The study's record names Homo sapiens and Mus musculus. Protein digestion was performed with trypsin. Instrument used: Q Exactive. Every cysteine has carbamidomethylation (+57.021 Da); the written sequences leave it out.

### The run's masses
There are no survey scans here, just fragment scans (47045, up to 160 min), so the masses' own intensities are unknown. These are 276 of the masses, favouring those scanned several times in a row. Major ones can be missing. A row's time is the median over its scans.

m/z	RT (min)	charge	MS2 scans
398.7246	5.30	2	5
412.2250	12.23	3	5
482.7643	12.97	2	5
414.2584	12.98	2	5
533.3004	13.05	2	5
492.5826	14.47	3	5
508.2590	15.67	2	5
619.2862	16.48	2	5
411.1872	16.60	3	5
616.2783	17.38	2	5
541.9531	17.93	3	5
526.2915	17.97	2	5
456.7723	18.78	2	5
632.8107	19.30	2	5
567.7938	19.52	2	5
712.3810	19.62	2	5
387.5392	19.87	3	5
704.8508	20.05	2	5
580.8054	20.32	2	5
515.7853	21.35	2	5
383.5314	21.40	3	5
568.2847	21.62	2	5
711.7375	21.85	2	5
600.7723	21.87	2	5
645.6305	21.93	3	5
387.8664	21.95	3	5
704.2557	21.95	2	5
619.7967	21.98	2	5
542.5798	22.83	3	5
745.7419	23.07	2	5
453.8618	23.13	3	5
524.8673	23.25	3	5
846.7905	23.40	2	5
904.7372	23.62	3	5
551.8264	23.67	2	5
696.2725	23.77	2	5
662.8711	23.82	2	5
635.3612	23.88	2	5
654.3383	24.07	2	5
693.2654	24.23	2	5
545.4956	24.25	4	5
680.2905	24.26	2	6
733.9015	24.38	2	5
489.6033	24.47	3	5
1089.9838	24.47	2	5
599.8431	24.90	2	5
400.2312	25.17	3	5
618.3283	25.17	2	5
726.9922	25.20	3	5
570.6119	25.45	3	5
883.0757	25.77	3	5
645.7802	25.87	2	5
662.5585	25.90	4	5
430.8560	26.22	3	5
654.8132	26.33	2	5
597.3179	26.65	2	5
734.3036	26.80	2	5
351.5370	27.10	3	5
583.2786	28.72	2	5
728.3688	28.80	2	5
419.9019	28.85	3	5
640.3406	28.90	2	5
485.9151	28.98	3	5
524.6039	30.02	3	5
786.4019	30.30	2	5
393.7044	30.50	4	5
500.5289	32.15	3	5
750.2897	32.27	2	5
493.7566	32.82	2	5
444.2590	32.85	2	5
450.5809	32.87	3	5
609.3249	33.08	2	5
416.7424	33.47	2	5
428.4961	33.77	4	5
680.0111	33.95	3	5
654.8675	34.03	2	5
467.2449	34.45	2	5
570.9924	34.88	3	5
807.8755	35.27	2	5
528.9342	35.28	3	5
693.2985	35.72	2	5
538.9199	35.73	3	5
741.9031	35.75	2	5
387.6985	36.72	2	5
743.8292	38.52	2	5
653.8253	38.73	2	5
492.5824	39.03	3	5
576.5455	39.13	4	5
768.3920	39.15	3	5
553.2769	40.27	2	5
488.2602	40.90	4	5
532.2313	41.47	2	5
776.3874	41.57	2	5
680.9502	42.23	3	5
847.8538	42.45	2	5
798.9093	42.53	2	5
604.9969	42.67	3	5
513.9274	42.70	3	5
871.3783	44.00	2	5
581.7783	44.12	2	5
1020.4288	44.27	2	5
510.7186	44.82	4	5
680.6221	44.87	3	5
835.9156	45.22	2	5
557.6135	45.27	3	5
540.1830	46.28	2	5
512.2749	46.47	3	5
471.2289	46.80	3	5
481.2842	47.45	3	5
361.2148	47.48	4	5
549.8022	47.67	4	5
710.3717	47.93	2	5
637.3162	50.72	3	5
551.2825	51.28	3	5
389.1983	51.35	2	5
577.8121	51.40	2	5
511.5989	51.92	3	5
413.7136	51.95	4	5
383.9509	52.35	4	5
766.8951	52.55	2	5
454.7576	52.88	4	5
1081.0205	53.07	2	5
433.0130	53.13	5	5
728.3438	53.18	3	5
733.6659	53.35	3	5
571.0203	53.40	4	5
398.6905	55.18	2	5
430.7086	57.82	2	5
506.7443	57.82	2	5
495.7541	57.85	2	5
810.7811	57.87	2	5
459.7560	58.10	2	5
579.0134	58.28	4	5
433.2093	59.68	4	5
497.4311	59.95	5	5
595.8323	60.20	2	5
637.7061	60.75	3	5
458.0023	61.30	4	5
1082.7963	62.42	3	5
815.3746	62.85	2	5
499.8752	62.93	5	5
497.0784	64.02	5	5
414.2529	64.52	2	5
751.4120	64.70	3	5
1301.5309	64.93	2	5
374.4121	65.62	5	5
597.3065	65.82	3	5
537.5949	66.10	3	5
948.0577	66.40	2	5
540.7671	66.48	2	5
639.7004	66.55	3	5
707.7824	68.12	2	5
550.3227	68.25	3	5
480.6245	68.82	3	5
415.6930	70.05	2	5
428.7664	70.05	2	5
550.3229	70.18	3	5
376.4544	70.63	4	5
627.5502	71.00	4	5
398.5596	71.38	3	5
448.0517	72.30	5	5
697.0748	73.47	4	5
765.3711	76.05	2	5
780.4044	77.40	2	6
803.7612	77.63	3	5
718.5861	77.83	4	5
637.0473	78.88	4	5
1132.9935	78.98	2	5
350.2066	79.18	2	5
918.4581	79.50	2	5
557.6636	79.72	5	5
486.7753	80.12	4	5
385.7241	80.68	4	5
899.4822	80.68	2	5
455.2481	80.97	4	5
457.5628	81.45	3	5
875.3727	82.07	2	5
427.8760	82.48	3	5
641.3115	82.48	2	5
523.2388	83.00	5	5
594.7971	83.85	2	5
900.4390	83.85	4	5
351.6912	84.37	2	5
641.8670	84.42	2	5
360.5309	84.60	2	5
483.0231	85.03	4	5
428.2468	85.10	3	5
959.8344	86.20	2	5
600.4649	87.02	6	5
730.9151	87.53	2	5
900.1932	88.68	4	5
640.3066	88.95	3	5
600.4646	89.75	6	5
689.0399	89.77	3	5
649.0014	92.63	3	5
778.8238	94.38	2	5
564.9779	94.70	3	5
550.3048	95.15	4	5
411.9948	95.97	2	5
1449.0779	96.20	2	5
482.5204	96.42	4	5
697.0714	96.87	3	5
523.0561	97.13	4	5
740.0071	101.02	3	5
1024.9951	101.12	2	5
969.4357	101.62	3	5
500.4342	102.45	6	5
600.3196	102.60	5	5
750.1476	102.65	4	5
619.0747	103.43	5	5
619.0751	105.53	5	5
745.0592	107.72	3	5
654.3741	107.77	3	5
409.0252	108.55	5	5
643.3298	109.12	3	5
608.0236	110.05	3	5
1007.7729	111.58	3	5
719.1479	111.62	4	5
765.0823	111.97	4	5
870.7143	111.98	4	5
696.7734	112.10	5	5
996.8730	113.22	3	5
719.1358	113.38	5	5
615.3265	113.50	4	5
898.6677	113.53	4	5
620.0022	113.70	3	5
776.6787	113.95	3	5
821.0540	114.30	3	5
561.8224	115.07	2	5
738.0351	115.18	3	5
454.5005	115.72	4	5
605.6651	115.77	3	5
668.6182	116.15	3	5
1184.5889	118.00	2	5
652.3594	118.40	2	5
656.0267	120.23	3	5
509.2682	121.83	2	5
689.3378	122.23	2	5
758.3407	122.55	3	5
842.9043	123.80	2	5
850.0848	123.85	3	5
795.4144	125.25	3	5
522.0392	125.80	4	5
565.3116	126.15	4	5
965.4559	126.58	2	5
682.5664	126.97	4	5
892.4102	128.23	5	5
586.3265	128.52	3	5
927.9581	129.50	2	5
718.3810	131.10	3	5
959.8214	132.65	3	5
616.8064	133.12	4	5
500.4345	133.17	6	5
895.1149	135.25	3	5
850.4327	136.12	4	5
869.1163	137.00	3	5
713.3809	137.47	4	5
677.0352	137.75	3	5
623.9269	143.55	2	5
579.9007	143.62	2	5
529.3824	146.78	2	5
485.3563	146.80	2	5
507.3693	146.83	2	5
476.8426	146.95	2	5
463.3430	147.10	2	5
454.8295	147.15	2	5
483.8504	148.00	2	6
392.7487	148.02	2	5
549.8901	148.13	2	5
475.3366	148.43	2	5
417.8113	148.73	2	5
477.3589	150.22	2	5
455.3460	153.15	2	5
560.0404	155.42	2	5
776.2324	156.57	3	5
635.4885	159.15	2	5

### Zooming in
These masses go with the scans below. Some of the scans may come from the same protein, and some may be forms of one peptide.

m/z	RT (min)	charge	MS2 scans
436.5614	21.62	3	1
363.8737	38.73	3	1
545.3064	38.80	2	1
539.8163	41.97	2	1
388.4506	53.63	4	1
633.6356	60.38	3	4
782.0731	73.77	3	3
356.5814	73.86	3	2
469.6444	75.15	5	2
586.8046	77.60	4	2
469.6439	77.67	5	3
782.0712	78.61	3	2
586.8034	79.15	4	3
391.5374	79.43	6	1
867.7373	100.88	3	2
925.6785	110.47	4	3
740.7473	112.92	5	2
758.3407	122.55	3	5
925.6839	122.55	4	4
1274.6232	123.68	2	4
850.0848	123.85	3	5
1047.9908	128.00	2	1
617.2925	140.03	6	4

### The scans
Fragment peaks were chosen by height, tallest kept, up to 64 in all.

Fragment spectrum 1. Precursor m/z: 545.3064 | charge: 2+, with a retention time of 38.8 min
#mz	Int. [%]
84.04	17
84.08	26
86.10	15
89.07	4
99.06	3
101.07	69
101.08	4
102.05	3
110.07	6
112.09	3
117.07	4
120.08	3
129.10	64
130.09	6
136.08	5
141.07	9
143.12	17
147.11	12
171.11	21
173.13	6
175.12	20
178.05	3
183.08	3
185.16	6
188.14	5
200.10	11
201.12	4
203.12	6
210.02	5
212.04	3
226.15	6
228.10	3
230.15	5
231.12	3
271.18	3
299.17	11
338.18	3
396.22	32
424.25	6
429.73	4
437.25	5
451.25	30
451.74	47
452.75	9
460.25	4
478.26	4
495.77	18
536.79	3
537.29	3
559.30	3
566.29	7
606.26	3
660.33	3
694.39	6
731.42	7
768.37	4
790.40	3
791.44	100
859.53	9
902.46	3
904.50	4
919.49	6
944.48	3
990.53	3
Assignment: VAQPKEVYR
Chance of being right: 0.99
Source protein: Heterogeneous nuclear ribonucleoprotein D-like (HNRNPDL, O14979)
Identified fragments:
  84.04 imm. E-H2O
  84.08 imm. K-NH3
  101.07 imm. Q
  102.05 imm. E
  112.09 imm. R-NH3
  136.08 imm. Y
  143.12 a2
  171.11 b2
  175.12 y1
  200.10 internal AQ
  226.15 internal PK
  271.18 a3
  299.17 b3
  338.18 y2
  396.22 b4
  437.25 y3
  451.25 y7-H2O++
  451.74 y7-NH3++
  460.25 y7++
  495.77 y8++
  536.79 precursor-NH3++
  537.29 precursor-NH3++ M+1
  566.29 y4
  694.39 y5
  791.44 y6
  919.49 y7
  990.53 y8

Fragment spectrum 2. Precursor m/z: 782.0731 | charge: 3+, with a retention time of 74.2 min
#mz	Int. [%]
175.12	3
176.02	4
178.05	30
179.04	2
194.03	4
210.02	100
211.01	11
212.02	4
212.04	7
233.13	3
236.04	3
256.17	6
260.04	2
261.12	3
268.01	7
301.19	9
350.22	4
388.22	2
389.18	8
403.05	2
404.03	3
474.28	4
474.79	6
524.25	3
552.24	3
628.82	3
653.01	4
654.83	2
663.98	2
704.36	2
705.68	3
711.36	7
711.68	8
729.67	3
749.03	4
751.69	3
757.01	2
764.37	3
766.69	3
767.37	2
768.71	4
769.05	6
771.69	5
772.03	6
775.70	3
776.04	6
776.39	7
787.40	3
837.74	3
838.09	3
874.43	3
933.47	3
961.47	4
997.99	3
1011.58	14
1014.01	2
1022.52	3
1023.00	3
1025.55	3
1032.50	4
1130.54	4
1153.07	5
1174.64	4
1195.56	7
Assignment: VLHEGLHNHHTEKSLSHSPGK
Chance of being right: 0.50
Next best: anything else [0.50]
Source protein: Ig gamma-1 chain C region secreted form (Ighg1, P01868, Mus musculus), if the peptide is right
Identified fragments:
  301.19 y3
  350.22 b3
  388.22 y4
  776.39 precursor-NH3+++
  933.47 y17++
  997.99 y18++
  1022.52 b18++

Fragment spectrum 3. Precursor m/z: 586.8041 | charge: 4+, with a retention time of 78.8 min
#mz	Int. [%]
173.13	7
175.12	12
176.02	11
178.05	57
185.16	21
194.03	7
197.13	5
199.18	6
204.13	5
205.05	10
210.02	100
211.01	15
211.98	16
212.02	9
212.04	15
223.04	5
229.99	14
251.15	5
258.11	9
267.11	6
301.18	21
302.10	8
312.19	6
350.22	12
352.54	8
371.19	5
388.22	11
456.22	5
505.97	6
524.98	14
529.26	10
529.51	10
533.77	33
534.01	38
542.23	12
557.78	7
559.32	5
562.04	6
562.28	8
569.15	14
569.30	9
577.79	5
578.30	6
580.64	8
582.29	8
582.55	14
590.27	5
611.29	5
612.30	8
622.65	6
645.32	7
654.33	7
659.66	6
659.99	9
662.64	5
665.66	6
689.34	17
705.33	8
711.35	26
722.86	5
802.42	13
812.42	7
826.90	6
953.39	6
Assignment: VLHEGLHNHHTEKSLSHSPGK
Chance of being right: 0.99
Source protein: Ig gamma-1 chain C region secreted form (Ighg1, P01868, Mus musculus)
Identified fragments:
  185.16 a2
  204.13 y2
  301.18 y3
  350.22 b3
  371.19 y4-NH3
  388.22 y4
  562.04 y20++++
  562.28 y20++++ M+1
  578.30 b15+++
  582.55 precursor-NH3++++
  612.30 y6
  622.65 y17+++
  654.33 y12++
  665.66 y18+++
  711.35 y19+++
  722.86 y13++
  812.42 y8

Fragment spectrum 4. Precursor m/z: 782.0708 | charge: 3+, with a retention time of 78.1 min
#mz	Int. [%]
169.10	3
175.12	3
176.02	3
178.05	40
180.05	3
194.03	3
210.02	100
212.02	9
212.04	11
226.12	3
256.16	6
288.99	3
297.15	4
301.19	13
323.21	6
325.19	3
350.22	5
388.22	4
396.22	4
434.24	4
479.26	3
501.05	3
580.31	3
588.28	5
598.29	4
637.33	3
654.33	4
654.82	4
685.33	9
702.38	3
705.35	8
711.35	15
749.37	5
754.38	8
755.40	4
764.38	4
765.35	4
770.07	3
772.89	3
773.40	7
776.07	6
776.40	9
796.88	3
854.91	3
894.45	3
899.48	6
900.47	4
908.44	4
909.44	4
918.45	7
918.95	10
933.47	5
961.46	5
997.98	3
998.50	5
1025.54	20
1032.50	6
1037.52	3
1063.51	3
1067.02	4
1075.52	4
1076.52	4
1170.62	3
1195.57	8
The same neutral mass as scan 3, at another charge. The peaks in common include scan 3's b3, y3, y4, y12++ and y19+++.
Assignment: VLHEGLHNHHTEKSLSHSPGK
Chance of being right: 0.90
Source protein: Ig gamma-1 chain C region secreted form (Ighg1, P01868, Mus musculus)
Identified fragments:
  301.19 y3
  325.19 b6++
  350.22 b3
  388.22 y4
  479.26 b4
  654.33 y12++
  711.35 y19+++
  776.07 precursor-H2O+++
  776.40 precursor-NH3+++
  900.47 b8
  933.47 y17++
  997.98 y18++
  1037.52 b9
  1170.62 y11

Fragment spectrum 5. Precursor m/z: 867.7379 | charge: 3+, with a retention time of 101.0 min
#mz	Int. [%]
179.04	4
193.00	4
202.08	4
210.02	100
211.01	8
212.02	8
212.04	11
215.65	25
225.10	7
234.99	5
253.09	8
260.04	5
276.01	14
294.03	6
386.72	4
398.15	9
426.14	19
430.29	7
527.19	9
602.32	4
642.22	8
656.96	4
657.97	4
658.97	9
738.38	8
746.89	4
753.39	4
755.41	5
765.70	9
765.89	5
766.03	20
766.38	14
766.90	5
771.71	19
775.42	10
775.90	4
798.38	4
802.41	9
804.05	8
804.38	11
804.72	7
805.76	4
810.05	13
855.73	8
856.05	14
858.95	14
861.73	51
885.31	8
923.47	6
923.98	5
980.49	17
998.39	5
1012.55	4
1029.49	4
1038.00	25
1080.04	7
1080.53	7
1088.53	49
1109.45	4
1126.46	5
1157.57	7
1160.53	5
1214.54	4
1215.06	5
Assignment: (ac)-MDHTDNELQGTNSSGSLGGLDVRR
Chance of being right: 0.90
Source protein: E3 ubiquitin-protein ligase Hakai (CBLL1, Q75N03)
Identified fragments:
  202.08 internal NS
  215.65 y3++
  225.10 internal DH-CO
  253.09 internal DH
  386.72 y7++
  398.15 a3
  426.14 b3
  430.29 y3
  527.19 b4
  602.32 y12++
  642.22 b5
  738.38 y15++
  755.41 y7-NH3
  771.71 y22+++
  802.41 y16++
  810.05 y23+++
  858.95 y17++
  861.73 precursor-H2O+++
  885.31 b7
  923.47 y18++
  980.49 y19++
  998.39 b8
  1012.55 y10-NH3
  1029.49 y20-NH3++
  1038.00 y20++
  1088.53 y21++
  1126.46 b9

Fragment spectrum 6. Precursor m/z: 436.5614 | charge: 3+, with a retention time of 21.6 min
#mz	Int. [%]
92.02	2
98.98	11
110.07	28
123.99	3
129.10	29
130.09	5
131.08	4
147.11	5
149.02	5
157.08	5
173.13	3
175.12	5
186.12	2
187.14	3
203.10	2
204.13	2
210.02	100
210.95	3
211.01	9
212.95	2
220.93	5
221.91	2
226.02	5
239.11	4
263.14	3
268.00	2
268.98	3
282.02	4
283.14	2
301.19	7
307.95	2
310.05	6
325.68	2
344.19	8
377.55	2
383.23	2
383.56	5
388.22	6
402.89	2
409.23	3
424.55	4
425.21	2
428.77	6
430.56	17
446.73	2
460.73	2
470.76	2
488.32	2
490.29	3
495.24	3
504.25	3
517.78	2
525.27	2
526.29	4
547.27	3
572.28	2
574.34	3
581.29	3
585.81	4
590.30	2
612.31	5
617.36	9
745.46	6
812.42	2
Against scan 3, the neutral mass is about 1036.52 Da lighter. Shared peaks include scan 3's y2, y3, y4, y6 and y8.
Assignment: HTEKSLSHSPGK
Chance of being right: 0.99
Source protein: Ig gamma-1 chain C region secreted form (Ighg1, P01868, Mus musculus)
Identified fragments:
  110.07 imm. H
  129.10 y1-H2O
  130.09 y1-NH3
  147.11 y1
  186.12 y2-H2O
  204.13 y2
  239.11 b2
  263.14 y5++
  283.14 b5-H2O++
  301.19 y3
  388.22 y4
  425.21 internal SLSH
  430.56 precursor-H2O+++
  460.73 b8++
  470.76 y9++
  495.24 b9-H2O++
  504.25 b9++
  525.27 y5
  572.28 b11-H2O++
  581.29 b11++
  585.81 y11++
  612.31 y6
  812.42 y8

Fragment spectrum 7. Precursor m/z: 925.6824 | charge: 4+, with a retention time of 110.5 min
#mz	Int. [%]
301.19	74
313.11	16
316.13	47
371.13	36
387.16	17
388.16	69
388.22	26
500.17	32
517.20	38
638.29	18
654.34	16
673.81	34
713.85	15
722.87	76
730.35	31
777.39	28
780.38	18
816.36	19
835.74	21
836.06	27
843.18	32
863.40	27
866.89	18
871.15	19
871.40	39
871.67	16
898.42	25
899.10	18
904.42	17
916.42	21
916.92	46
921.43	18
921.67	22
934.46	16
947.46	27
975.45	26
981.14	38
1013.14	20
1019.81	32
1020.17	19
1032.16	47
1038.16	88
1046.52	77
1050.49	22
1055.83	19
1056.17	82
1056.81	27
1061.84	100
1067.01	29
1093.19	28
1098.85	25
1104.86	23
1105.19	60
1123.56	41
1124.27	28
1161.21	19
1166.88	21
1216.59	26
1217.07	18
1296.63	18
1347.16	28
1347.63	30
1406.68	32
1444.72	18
Relative to scan 4, this peptide measures about 1355.51 Da heavier. Recurring here: scan 4's y3, y4 and y12++.
Assignment: SNWEAGNTFTCSVLHEGLHN(deam)HHTEKSLSHSPGK
Chance of being right: 0.95
Source protein: Ig gamma-1 chain C region secreted form (Ighg1, P01868, Mus musculus)
Identified fragments:
  301.19 y3
  316.13 internal WE
  371.13 b3-NH3
  387.16 internal WEA
  388.16 b3
  388.22 y4
  500.17 b4-NH3
  517.20 b4
  654.34 y12++
  713.85 y13-H2O++
  722.87 y13++
  780.38 y14++
  898.42 y24+++
  921.43 precursor-NH3++++
  921.67 precursor-NH3++++ M+1
  947.46 y25+++
  981.14 y26+++
  1038.16 y28+++
  1061.84 y29+++
  1067.01 y19++
  1104.86 y30+++
  1105.19 y30+++ M+1
  1123.56 y20++
  1166.88 y31+++
  1216.59 y22++
  1296.63 y23++
  1347.16 y24++
  1444.72 y13

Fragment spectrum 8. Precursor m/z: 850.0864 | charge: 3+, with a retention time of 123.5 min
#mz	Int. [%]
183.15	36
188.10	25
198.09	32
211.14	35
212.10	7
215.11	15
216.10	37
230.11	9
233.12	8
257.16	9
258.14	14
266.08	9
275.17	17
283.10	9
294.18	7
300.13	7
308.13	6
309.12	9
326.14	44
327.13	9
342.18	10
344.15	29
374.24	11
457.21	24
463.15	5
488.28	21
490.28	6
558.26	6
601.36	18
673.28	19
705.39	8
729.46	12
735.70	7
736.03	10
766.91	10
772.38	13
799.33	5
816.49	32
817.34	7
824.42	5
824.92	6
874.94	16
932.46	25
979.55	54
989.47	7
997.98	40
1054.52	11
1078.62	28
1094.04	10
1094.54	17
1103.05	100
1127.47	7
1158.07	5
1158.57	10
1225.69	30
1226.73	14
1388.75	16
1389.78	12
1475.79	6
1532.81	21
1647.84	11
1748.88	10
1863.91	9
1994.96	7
Assignment: NTQPIMDTDGSYFVYSKLNVQK
Chance of being right: 0.99
Source protein: Ig gamma-1 chain C region secreted form (Ighg1, P01868, Mus musculus) (or a close relative)
Identified fragments:
  183.15 internal PI-CO
  188.10 a2
  198.09 b2-H2O
  211.14 internal PI
  212.10 internal TQ-H2O
  216.10 b2
  230.11 internal TQ
  257.16 y2-H2O
  258.14 y2-NH3
  275.17 y2
  326.14 b3-H2O
  327.13 b3-NH3
  342.18 internal PIM
  344.15 b3
  374.24 y3
  457.21 internal PIMD
  463.15 internal MDTD
  488.28 y4
  490.28 y8++
  558.26 internal PIMDT
  601.36 y5
  673.28 internal PIMDTD
  729.46 y6
  735.70 y19+++
  736.03 y19+++ M+1
  766.91 y13++
  816.49 y7
  824.42 y14++
  824.92 y14++ M+1
  874.94 y15++
  932.46 y16++
  979.55 y8
  989.47 y17-NH3++
  997.98 y17++
  1054.52 y18++
  1078.62 y9
  1094.04 y19-H2O++
  1094.54 y19-NH3++
  1103.05 y19++
  1158.07 y20-H2O++
  1158.57 y20-NH3++
  1225.69 y10
  1388.75 y11
  1475.79 y12
  1532.81 y13
  1647.84 y14
  1748.88 y15
  1863.91 y16
  1994.96 y17

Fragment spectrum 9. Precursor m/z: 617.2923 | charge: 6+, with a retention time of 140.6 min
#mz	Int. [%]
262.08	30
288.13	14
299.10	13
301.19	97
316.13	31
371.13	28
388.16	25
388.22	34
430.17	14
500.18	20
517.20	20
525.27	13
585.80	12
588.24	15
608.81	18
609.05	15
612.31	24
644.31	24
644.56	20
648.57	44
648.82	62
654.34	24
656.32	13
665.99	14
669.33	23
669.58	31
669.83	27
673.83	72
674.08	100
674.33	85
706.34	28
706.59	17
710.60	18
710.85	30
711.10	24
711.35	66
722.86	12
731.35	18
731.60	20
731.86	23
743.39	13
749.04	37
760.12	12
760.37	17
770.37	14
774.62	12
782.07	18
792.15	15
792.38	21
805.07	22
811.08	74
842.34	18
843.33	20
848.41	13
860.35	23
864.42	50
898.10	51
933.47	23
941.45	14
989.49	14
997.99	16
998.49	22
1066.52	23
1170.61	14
Against scan 7, this peptide measures about 0.99 Da lighter. The peaks in common include scan 7's b3, b4, y3, y4, y12++ and y13++. Moved by the same mass, divided by the ion's charge: that scan's y19++ to 1066.52, y24+++ to 898.10.
Assignment: SNWEAGNTFTCSVLHEGLHNHHTEKSLSHSPGK
Chance of being right: 0.99
Source protein: Ig gamma-1 chain C region secreted form (Ighg1, P01868, Mus musculus)
Identified fragments:
  262.08 internal TC
  288.13 internal WE-CO
  301.19 y3
  316.13 internal WE
  371.13 b3-NH3
  388.16 b3
  388.22 y4
  430.17 internal NWE
  500.18 b4-NH3
  517.20 b4
  525.27 y5
  585.80 y11++
  588.24 b5
  612.31 y6
  654.34 y12++
  711.35 y19+++
  722.86 y13++
  749.04 y20+++
  782.07 y21+++
  811.08 y22+++
  842.34 b8-H2O
  843.33 b8-NH3
  848.41 y15++
  860.35 b8
  864.42 y23+++
  898.10 y24+++
  933.47 y17++
  989.49 y18-NH3++
  997.99 y18++
  998.49 y18++ M+1
  1066.52 y19++
  1170.61 y11

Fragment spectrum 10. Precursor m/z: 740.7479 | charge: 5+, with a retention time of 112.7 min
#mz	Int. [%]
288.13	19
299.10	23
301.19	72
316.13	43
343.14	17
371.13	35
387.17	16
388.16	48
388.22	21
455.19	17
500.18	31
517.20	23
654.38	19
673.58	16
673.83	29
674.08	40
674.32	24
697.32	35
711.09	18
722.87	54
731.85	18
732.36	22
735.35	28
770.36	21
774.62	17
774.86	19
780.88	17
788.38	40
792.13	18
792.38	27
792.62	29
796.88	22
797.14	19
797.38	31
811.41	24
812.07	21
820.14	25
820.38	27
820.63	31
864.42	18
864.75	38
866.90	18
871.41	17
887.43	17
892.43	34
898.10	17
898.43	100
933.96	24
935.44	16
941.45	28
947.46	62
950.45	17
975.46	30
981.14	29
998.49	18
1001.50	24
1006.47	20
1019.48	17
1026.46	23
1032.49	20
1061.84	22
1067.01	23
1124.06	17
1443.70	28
The same neutral mass as scan 7, in a different charge state, but 2 min later. Shared peaks include scan 7's y3, y4, y13++, y19++, y24+++, y25+++, y26+++ and y29+++.
Assignment: SNWEAGNTFTCSVLHEGLHN(deam)HHTEKSLSHSPGK
Chance of being right: 0.75
Next best: anything else [0.25]
Source protein: Ig gamma-1 chain C region secreted form (Ighg1, P01868, Mus musculus), if the peptide is right
Identified fragments:
  301.19 y3
  371.13 b3-NH3
  387.17 internal WEA
  388.16 b3
  388.22 y4
  500.18 b4-NH3
  517.20 b4
  722.87 y13++
  811.41 y22+++
  864.75 y23+++
  898.43 y24+++
  933.96 y17++
  947.46 y25+++
  981.14 y26+++
  998.49 y18++
  1061.84 y29+++
  1067.01 y19++

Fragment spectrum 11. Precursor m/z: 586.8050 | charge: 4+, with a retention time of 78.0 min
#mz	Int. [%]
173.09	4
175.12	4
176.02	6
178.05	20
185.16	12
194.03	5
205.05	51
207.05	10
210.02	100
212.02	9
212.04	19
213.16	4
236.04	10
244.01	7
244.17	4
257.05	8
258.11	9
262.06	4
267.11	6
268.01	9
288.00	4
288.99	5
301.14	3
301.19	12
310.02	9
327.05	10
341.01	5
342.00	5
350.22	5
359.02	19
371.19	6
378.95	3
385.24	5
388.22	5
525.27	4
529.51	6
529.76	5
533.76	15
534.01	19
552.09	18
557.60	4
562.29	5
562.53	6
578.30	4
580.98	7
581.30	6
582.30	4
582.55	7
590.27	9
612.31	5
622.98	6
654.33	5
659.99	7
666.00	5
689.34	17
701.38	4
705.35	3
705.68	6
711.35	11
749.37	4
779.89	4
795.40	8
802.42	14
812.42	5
The same neutral mass as scan 4, in a different charge state and at about the same time. The peaks in common include scan 4's b3, y3, y4, y12++ and y19+++.
Assignment: VLHEGLHNHHTEKSLSHSPGK
Chance of being right: 0.90
Source protein: Ig gamma-1 chain C region secreted form (Ighg1, P01868, Mus musculus)
Identified fragments:
  185.16 a2
  213.16 b2
  301.19 y3
  350.22 b3
  371.19 y4-NH3
  388.22 y4
  525.27 y5
  533.76 y19++++
  534.01 y19++++ M+1
  578.30 b15+++
  582.30 precursor-H2O++++
  582.55 precursor-NH3++++
  612.31 y6
  654.33 y12++
  711.35 y19+++
  779.89 y14++
  795.40 y8-NH3
  812.42 y8

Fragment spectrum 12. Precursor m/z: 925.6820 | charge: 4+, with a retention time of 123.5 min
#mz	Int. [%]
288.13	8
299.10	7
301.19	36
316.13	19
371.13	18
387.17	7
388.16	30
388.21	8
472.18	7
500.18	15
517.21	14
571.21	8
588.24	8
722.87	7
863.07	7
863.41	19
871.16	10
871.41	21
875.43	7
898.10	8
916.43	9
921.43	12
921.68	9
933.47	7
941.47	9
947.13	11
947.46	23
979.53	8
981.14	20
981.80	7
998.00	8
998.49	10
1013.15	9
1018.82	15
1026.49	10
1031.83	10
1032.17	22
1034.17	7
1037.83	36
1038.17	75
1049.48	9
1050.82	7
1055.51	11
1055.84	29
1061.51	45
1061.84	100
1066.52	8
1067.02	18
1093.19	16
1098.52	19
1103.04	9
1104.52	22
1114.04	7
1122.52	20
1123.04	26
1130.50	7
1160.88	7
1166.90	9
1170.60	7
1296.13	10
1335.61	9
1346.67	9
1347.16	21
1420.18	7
Same precursor as scan 7, but 13 min later. A modification may sit on another residue here, which would move the fragments between the two sites. The peaks in common include scan 7's b3, b4, y3, y4, y13++, y28+++, y29+++ and y31+++.
Assignment: SNWEAGN(deam)TFTCSVLHEGLHNHHTEKSLSHSPGK
Chance of being right: 0.55
Next best: SNWEAGNTFTCSVLHEGLHNHHTEKSLSHSPGK isolated at M+1 [0.30]; anything else [0.15]
Source protein: Ig gamma-1 chain C region secreted form (Ighg1, P01868, Mus musculus)
Identified fragments for the leading candidate:
  288.13 internal WE-CO
  301.19 y3
  316.13 internal WE
  371.13 b3-NH3
  387.17 internal WEA
  388.16 b3
  388.21 y4
  500.18 b4-NH3
  517.21 b4
  571.21 b5-NH3
  588.24 b5
  722.87 y13++
  898.10 y24+++
  921.43 precursor-NH3++++
  921.68 precursor-NH3++++ M+1
  933.47 y17++
  947.13 y25+++
  998.00 y18++
  1038.17 y28+++
  1061.84 y29+++
  1066.52 y19++
  1067.02 y19++ M+1
  1114.04 y20-H2O++
  1166.90 y31+++
  1170.60 y11
  1296.13 y23++
  1346.67 y24++
  1420.18 y25++

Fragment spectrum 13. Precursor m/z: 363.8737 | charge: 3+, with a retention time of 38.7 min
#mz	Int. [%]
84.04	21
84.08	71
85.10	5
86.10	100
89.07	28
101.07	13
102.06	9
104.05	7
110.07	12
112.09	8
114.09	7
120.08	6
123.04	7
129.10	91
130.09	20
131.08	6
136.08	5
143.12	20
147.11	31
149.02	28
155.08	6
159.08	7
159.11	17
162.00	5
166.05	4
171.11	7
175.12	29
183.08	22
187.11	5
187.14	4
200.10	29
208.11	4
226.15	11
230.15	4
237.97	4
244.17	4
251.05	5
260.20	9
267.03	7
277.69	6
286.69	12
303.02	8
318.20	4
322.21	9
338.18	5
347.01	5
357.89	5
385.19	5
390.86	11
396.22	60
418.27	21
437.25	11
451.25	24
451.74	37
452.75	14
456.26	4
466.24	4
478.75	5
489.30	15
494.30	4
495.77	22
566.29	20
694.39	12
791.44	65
Same neutral mass as scan 1, at another charge and at about the same time. Shared peaks include scan 1's b4, y1, y2, y3, y4, y5, y6 and y8++.
Assignment: VAQPKEVYR
Chance of being right: 0.99
Source protein: Heterogeneous nuclear ribonucleoprotein D-like (HNRNPDL, O14979)
Identified fragments:
  84.04 imm. E-H2O
  84.08 imm. K-NH3
  101.07 imm. Q
  102.06 imm. E
  112.09 imm. R-NH3
  136.08 imm. Y
  143.12 a2
  171.11 b2
  175.12 y1
  338.18 y2
  396.22 b4
  437.25 y3
  451.25 y7-H2O++
  451.74 y7-NH3++
  495.77 y8++
  566.29 y4
  694.39 y5
  791.44 y6

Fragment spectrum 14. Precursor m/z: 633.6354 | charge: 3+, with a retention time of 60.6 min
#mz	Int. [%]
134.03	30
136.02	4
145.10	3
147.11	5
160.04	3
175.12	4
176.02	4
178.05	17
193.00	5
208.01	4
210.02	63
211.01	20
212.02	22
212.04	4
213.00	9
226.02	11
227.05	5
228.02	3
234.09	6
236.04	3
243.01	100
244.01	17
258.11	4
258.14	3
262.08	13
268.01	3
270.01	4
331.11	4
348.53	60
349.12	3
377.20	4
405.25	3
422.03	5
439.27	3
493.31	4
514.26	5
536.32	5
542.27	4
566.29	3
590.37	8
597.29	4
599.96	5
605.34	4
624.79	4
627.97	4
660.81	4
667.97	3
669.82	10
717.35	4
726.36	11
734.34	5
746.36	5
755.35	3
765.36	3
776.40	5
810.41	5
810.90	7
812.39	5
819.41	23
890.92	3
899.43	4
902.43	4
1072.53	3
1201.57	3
Assignment: TCSVLHEGLHNHHTEK
Chance of being right: 0.99
Source protein: Ig gamma-1 chain C region secreted form (Ighg1, P01868, Mus musculus)
Identified fragments:
  147.11 y1
  234.09 a2
  258.14 y2-H2O
  262.08 b2
  331.11 b3-H2O
  349.12 b3
  377.20 y3
  514.26 y4
  599.96 y15+++
  624.79 b11++
  660.81 y11-H2O++
  669.82 y11++
  717.35 y12-H2O++
  726.36 y12++
  765.36 y6
  810.41 y14-H2O++
  810.90 y14-NH3++
  819.41 y14++
  890.92 y15-NH3++
  899.43 y15++
  1072.53 y9
  1201.57 y10

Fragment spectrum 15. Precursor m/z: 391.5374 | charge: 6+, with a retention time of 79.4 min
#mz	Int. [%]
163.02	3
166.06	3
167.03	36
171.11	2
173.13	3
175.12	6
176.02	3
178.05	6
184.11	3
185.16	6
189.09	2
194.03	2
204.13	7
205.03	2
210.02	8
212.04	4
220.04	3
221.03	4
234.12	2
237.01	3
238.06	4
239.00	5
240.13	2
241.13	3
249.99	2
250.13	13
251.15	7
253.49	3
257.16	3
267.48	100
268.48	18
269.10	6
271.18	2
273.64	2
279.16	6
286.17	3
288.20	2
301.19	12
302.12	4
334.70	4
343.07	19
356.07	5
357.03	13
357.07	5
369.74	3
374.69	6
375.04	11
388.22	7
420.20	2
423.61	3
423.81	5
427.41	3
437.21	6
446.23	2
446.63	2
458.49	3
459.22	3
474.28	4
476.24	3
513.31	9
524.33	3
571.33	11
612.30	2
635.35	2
The same neutral mass as scan 3, in a different charge state. Shared peaks include scan 3's y2, y3, y4 and y6.
Assignment: VLHEGLHNHHTEKSLSHSPGK
Chance of being right: 0.70
Next best: anything else [0.30]
Source protein: Ig gamma-1 chain C region secreted form (Ighg1, P01868, Mus musculus), if the peptide is right
Identified fragments:
  185.16 a2
  204.13 y2
  240.13 b4++
  301.19 y3
  388.22 y4
  612.30 y6

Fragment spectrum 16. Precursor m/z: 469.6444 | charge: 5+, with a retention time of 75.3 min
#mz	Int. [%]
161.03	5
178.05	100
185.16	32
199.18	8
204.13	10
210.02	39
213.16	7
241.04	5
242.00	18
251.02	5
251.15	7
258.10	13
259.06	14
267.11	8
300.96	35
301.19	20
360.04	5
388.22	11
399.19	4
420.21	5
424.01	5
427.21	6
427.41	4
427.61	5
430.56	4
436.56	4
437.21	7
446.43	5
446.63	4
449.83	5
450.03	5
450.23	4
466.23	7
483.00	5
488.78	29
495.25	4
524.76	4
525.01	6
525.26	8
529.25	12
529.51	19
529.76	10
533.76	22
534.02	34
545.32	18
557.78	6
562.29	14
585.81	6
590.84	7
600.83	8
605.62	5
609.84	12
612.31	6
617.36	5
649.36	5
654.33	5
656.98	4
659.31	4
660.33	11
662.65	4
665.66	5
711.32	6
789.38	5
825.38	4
The same neutral mass as scan 3, in a different charge state, but 3 min earlier. Shared peaks include that scan's y2, y3, y4, y6, y12++ and y18+++.
Assignment: VLHEGLHNHHTEKSLSHSPGK
Chance of being right: 0.90
Source protein: Ig gamma-1 chain C region secreted form (Ighg1, P01868, Mus musculus)
Identified fragments:
  185.16 a2
  204.13 y2
  213.16 b2
  301.19 y3
  388.22 y4
  427.21 y19^5
  427.41 y19^5 M+1
  427.61 y19^5 M+2
  436.56 y12+++
  449.83 y20^5
  450.03 y20^5 M+1
  450.23 y20^5 M+2
  466.23 precursor-NH3^5
  585.81 y11++
  612.31 y6
  649.36 b6
  654.33 y12++
  665.66 y18+++

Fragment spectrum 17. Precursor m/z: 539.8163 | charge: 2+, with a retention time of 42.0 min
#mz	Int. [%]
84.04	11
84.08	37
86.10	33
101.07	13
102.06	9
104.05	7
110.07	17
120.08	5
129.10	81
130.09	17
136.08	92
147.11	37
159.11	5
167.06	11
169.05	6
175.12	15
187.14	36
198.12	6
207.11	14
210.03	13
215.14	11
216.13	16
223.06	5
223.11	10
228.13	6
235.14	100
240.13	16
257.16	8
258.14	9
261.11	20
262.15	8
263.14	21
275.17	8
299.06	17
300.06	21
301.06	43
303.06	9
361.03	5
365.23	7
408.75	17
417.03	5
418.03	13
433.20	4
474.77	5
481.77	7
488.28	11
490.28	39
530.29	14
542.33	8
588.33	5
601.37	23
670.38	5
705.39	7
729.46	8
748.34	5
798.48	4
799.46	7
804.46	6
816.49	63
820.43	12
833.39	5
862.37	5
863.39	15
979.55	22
Compared with scan 8, the neutral mass is about 1469.62 Da lighter. The peaks in common include that scan's y2, y4, y5, y6, y7, y8 and y8++.
Assignment: VYSKLNVQK
Chance of being right: 0.99
Source protein: Ig gamma-1 chain C region secreted form (Ighg1, P01868, Mus musculus)
Identified fragments:
  84.04 imm. Q-NH3
  84.08 imm. K-NH3
  86.10 imm. L/I
  101.07 imm. Q
  129.10 y1-H2O
  130.09 y1-NH3
  136.08 imm. Y
  147.11 y1
  198.12 internal SK-H2O
  216.13 internal SK
  228.13 internal LN
  235.14 a2
  257.16 y2-H2O
  258.14 y2-NH3
  263.14 b2
  275.17 y2
  365.23 y6++
  408.75 y7++
  481.77 y8-NH3++
  488.28 y4
  490.28 y8++
  601.37 y5
  705.39 b6
  729.46 y6
  798.48 y7-H2O
  799.46 y7-NH3
  804.46 b7
  816.49 y7
  979.55 y8

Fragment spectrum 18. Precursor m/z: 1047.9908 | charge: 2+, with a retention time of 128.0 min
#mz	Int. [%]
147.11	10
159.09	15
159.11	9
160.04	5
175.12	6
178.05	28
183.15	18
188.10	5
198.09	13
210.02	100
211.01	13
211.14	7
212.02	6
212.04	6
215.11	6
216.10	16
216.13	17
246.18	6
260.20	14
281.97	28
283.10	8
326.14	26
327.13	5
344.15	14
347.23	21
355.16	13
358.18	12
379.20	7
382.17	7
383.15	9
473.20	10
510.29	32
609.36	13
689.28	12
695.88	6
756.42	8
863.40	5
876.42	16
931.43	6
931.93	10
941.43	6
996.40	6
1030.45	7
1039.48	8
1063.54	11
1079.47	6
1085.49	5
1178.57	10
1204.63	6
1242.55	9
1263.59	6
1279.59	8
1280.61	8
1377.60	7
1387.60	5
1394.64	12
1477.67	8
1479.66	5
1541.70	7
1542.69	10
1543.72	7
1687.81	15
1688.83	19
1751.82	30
Against scan 8, this peptide measures about 453.27 Da lighter. Recurring here: that scan's b2 and b3. Moved by the same mass, divided by the ion's charge: scan 8's y17 to 1541.70 (y13 here), y19++ to 876.42 (y15++ here).
Assignment: NTQPIM(ox)DTDGSYFVYSKL
Chance of being right: 0.98
Source protein: Ig gamma-1 chain C region secreted form (Ighg1, P01868, Mus musculus) (or a close relative)
Identified fragments:
  188.10 a2
  198.09 b2-H2O
  216.10 b2
  260.20 y2
  326.14 b3-H2O
  327.13 b3-NH3
  344.15 b3
  347.23 y3
  358.18 internal PIM(ox)
  379.20 internal YSK
  473.20 internal PIM(ox)D
  510.29 y4
  609.36 y5
  689.28 internal PIM(ox)DTD
  756.42 y6
  876.42 y15++
  931.43 y16-H2O++
  931.93 y16-NH3++
  1039.48 precursor-NH3++
  1063.54 y9
  1178.57 y10
  1377.60 y12-NH3
  1394.64 y12
  1477.67 y13-CH4SO
  1541.70 y13
  1687.81 y15-CH4SO
  1751.82 y15

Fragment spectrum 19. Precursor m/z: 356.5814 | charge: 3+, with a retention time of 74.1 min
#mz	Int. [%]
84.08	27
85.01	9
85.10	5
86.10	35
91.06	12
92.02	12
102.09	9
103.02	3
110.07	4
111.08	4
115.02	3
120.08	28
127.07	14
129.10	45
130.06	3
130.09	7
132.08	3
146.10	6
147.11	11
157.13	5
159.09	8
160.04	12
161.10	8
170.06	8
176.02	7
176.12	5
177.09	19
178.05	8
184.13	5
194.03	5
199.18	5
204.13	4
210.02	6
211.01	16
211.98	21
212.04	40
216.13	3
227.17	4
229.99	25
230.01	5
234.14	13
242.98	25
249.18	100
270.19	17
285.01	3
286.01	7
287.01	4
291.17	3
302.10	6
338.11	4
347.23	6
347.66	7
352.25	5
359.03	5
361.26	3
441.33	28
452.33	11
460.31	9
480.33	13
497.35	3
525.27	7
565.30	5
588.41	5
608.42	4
Assignment: RIPIKLISK
Chance of being right: 0.99
Source protein: E3 ubiquitin-protein ligase Hakai (CBLL1, Q75N03)
Identified fragments:
  84.08 imm. K-NH3
  86.10 imm. L/I
  129.10 y1-H2O
  130.09 y1-NH3
  147.11 y1
  184.13 b3++
  216.13 y2-H2O
  234.14 y2
  270.19 b2
  347.23 y3
  352.25 b6-H2O++
  361.26 b6++
  452.33 a4
  460.31 y4
  480.33 b4
  588.41 y5
  608.42 b5

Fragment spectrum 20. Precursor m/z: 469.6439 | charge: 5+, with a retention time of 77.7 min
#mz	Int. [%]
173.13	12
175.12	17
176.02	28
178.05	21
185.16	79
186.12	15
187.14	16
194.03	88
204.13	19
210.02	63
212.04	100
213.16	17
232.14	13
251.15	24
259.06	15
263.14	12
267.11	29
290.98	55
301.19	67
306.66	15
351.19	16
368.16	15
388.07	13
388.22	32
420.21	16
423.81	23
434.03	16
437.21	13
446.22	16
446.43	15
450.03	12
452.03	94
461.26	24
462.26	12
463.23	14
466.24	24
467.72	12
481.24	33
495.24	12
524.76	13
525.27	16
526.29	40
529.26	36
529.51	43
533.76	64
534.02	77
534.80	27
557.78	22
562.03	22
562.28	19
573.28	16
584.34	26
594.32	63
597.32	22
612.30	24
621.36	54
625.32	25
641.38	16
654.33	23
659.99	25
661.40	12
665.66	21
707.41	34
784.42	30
The same precursor as scan 16, but 2 min later. Shared peaks include that scan's b2, y2, y3, y4, y6, y12++ and y18+++.
Assignment: VLHEGLHNHHTEKSLSHSPGK
Chance of being right: 0.90
Source protein: Ig gamma-1 chain C region secreted form (Ighg1, P01868, Mus musculus)
Identified fragments:
  185.16 a2
  186.12 y2-H2O
  204.13 y2
  213.16 b2
  263.14 y5++
  301.19 y3
  306.66 y6++
  368.16 internal HTE
  388.22 y4
  437.21 internal LHEG
  446.22 internal TEKS
  466.24 precursor-NH3^5
  525.27 y5
  612.30 y6
  654.33 y12++
  665.66 y18+++

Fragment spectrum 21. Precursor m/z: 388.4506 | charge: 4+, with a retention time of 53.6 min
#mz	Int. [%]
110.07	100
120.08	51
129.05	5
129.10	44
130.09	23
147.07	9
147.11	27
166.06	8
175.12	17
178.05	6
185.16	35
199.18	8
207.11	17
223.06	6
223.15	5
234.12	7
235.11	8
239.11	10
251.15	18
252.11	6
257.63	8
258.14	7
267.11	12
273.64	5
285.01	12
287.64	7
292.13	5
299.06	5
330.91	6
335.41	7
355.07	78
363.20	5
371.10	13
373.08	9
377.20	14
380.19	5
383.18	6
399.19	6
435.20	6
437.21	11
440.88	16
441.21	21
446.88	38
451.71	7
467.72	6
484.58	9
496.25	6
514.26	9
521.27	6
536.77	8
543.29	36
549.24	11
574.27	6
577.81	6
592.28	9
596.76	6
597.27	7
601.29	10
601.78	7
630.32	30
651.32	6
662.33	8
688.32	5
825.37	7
Compared with scan 14, the neutral mass is about 348.11 Da lighter. Recurring here: that scan's y1, y3 and y4.
Assignment: VLHEGLHNHHTEK
Chance of being right: 0.99
Source protein: Ig gamma-1 chain C region secreted form (Ighg1, P01868, Mus musculus)
Identified fragments:
  110.07 imm. H
  129.10 y1-H2O
  130.09 y1-NH3
  147.11 y1
  185.16 a2
  257.63 y4++
  258.14 y2-H2O
  335.41 y11++++
  377.20 y3
  380.19 internal LHE
  383.18 y6++
  437.21 internal LHEG
  446.88 y11+++
  451.71 y7++
  484.58 y12+++
  496.25 y4-H2O
  514.26 y4
  536.77 y9++
  592.28 y10-H2O++
  601.29 y10++
  651.32 y5

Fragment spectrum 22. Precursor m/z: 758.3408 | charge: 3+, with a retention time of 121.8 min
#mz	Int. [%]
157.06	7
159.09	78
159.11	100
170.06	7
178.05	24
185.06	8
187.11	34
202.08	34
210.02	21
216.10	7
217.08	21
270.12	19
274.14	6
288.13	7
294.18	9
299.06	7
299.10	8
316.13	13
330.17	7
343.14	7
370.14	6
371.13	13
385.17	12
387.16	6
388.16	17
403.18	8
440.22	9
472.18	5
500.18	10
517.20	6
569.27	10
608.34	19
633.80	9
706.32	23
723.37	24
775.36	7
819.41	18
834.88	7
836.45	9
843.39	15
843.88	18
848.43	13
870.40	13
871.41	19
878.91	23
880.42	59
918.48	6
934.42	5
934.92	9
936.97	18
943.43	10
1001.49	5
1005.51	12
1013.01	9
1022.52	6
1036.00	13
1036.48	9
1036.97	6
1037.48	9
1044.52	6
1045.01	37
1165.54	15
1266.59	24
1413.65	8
Against scan 7, the neutral mass is about 1426.70 Da lighter. Recurring here: scan 7's b3 and b4. Moved by the same mass, divided by the ion's charge: scan 7's y24++ to 633.80 (y11++ here).
Assignment: SNWEAGNTFTCSVLHEGLHN
Chance of being right: 0.99
Source protein: Ig gamma-1 chain C region secreted form (Ighg1, P01868, Mus musculus)
Identified fragments:
  159.09 imm. W
  159.11 internal SV-CO
  185.06 b2-NH3
  187.11 internal SV
  202.08 b2
  270.12 y2
  288.13 internal WE-CO
  316.13 internal WE
  371.13 b3-NH3
  387.16 internal WEA
  388.16 b3
  440.22 y4
  500.18 b4-NH3
  517.20 b4
  569.27 y5
  633.80 y11++
  706.32 y6
  819.41 y7
  834.88 y15-NH3++
  843.39 y15++
  843.88 y15++ M+1
  870.40 y16-NH3++
  878.91 y16++
  918.48 y8
  934.42 y17-H2O++
  934.92 y17-NH3++
  943.43 y17++
  1005.51 y9
  1165.54 y10
  1266.59 y11
  1413.65 y12

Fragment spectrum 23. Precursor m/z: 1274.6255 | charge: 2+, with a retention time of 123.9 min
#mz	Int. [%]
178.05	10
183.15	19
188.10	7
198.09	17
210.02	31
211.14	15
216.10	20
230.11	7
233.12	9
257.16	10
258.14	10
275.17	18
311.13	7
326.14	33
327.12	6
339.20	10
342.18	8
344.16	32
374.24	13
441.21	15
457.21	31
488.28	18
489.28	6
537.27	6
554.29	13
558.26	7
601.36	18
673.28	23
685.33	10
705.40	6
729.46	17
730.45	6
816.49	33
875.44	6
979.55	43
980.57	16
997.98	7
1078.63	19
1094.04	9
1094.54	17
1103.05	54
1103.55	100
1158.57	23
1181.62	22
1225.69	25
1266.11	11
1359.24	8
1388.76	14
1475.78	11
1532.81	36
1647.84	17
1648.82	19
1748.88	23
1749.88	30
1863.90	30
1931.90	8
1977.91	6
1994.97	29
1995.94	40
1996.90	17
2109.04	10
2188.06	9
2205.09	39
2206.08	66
The same neutral mass as scan 8, at another charge and at about the same time. The peaks in common include that scan's y11, y12, y13, y14, y15, y16, y17++ and y19++.
Assignment: NTQPIMDTDGSYFVYSKLNVQK
Chance of being right: 0.99
Source protein: Ig gamma-1 chain C region secreted form (Ighg1, P01868, Mus musculus) (or a close relative)
Identified fragments:
  183.15 internal PI-CO
  188.10 a2
  198.09 b2-H2O
  211.14 internal PI
  216.10 b2
  230.11 internal TQ
  257.16 y2-H2O
  258.14 y2-NH3
  275.17 y2
  326.14 b3-H2O
  339.20 internal QPI
  342.18 internal PIM
  344.16 b3
  374.24 y3
  441.21 b4
  457.21 internal PIMD
  488.28 y4
  537.27 b5-NH3
  554.29 b5
  558.26 internal PIMDT
  601.36 y5
  673.28 internal PIMDTD
  685.33 b6
  729.46 y6
  816.49 y7
  979.55 y8
  997.98 y17++
  1078.63 y9
  1094.04 y19-H2O++
  1094.54 y19-NH3++
  1103.05 y19++
  1103.55 y19++ M+1
  1158.57 y20-NH3++
  1225.69 y10
  1266.11 precursor-NH3++
  1388.76 y11
  1475.78 y12
  1532.81 y13
  1647.84 y14
  1748.88 y15
  1749.88 y15 M+1
  1863.90 y16
  1977.91 y17-NH3
  2188.06 y19-NH3
  2205.09 y19
  2206.08 y19 M+1

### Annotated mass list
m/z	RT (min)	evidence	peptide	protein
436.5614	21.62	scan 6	HTEKSLSHSPGK	Ighg1
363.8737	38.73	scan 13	VAQPKEVYR	HNRNPDL
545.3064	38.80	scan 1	VAQPKEVYR	HNRNPDL
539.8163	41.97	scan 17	VYSKLNVQK	Ighg1
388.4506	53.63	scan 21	VLHEGLHNHHTEK	Ighg1
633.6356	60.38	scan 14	TCSVLHEGLHNHHTEK	Ighg1
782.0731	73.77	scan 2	VLHEGLHNHHTEKSLSHSPGK (uncertain)	Ighg1, if the peptide is right
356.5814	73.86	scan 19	RIPIKLISK	CBLL1
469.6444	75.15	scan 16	VLHEGLHNHHTEKSLSHSPGK	Ighg1
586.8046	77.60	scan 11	VLHEGLHNHHTEKSLSHSPGK	Ighg1
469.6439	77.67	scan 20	VLHEGLHNHHTEKSLSHSPGK	Ighg1
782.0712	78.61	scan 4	VLHEGLHNHHTEKSLSHSPGK	Ighg1
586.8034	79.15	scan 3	VLHEGLHNHHTEKSLSHSPGK	Ighg1
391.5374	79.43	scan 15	VLHEGLHNHHTEKSLSHSPGK (uncertain)	Ighg1, if the peptide is right
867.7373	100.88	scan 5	(ac)-MDHTDNELQGTNSSGSLGGLDVRR	CBLL1
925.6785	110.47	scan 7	SNWEAGNTFTCSVLHEGLHN(deam)HHTEKSLSHSPGK	Ighg1
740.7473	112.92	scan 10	SNWEAGNTFTCSVLHEGLHN(deam)HHTEKSLSHSPGK (uncertain)	Ighg1, if the peptide is right
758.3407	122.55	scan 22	SNWEAGNTFTCSVLHEGLHN	Ighg1
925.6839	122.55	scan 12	SNWEAGN(deam)TFTCSVLHEGLHNHHTEKSLSHSPGK (uncertain)	Ighg1
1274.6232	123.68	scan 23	NTQPIMDTDGSYFVYSKLNVQK	Ighg1 (or a close relative)
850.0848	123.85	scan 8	NTQPIMDTDGSYFVYSKLNVQK	Ighg1 (or a close relative)
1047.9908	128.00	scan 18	NTQPIM(ox)DTDGSYFVYSKL	Ighg1 (or a close relative)
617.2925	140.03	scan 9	SNWEAGNTFTCSVLHEGLHNHHTEKSLSHSPGK	Ighg1

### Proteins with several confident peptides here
- Scans 3, 4, 6, 7, 8, 9, 11, 12, 14, 16, 17, 18, 20, 21, 22 and 23: 9 peptides of Ig gamma-1 chain C region secreted form (Ighg1, P01868, Mus musculus). These scans cover residues 270-324 of its 324 residues. 2 of the peptides could also come from a close relative. Scans 2, 10 and 15 may belong here too.
- Scans 5 and 19: 2 peptides of E3 ubiquitin-protein ligase Hakai (CBLL1, Q75N03). These scans cover residues 1-33 of its 491 residues.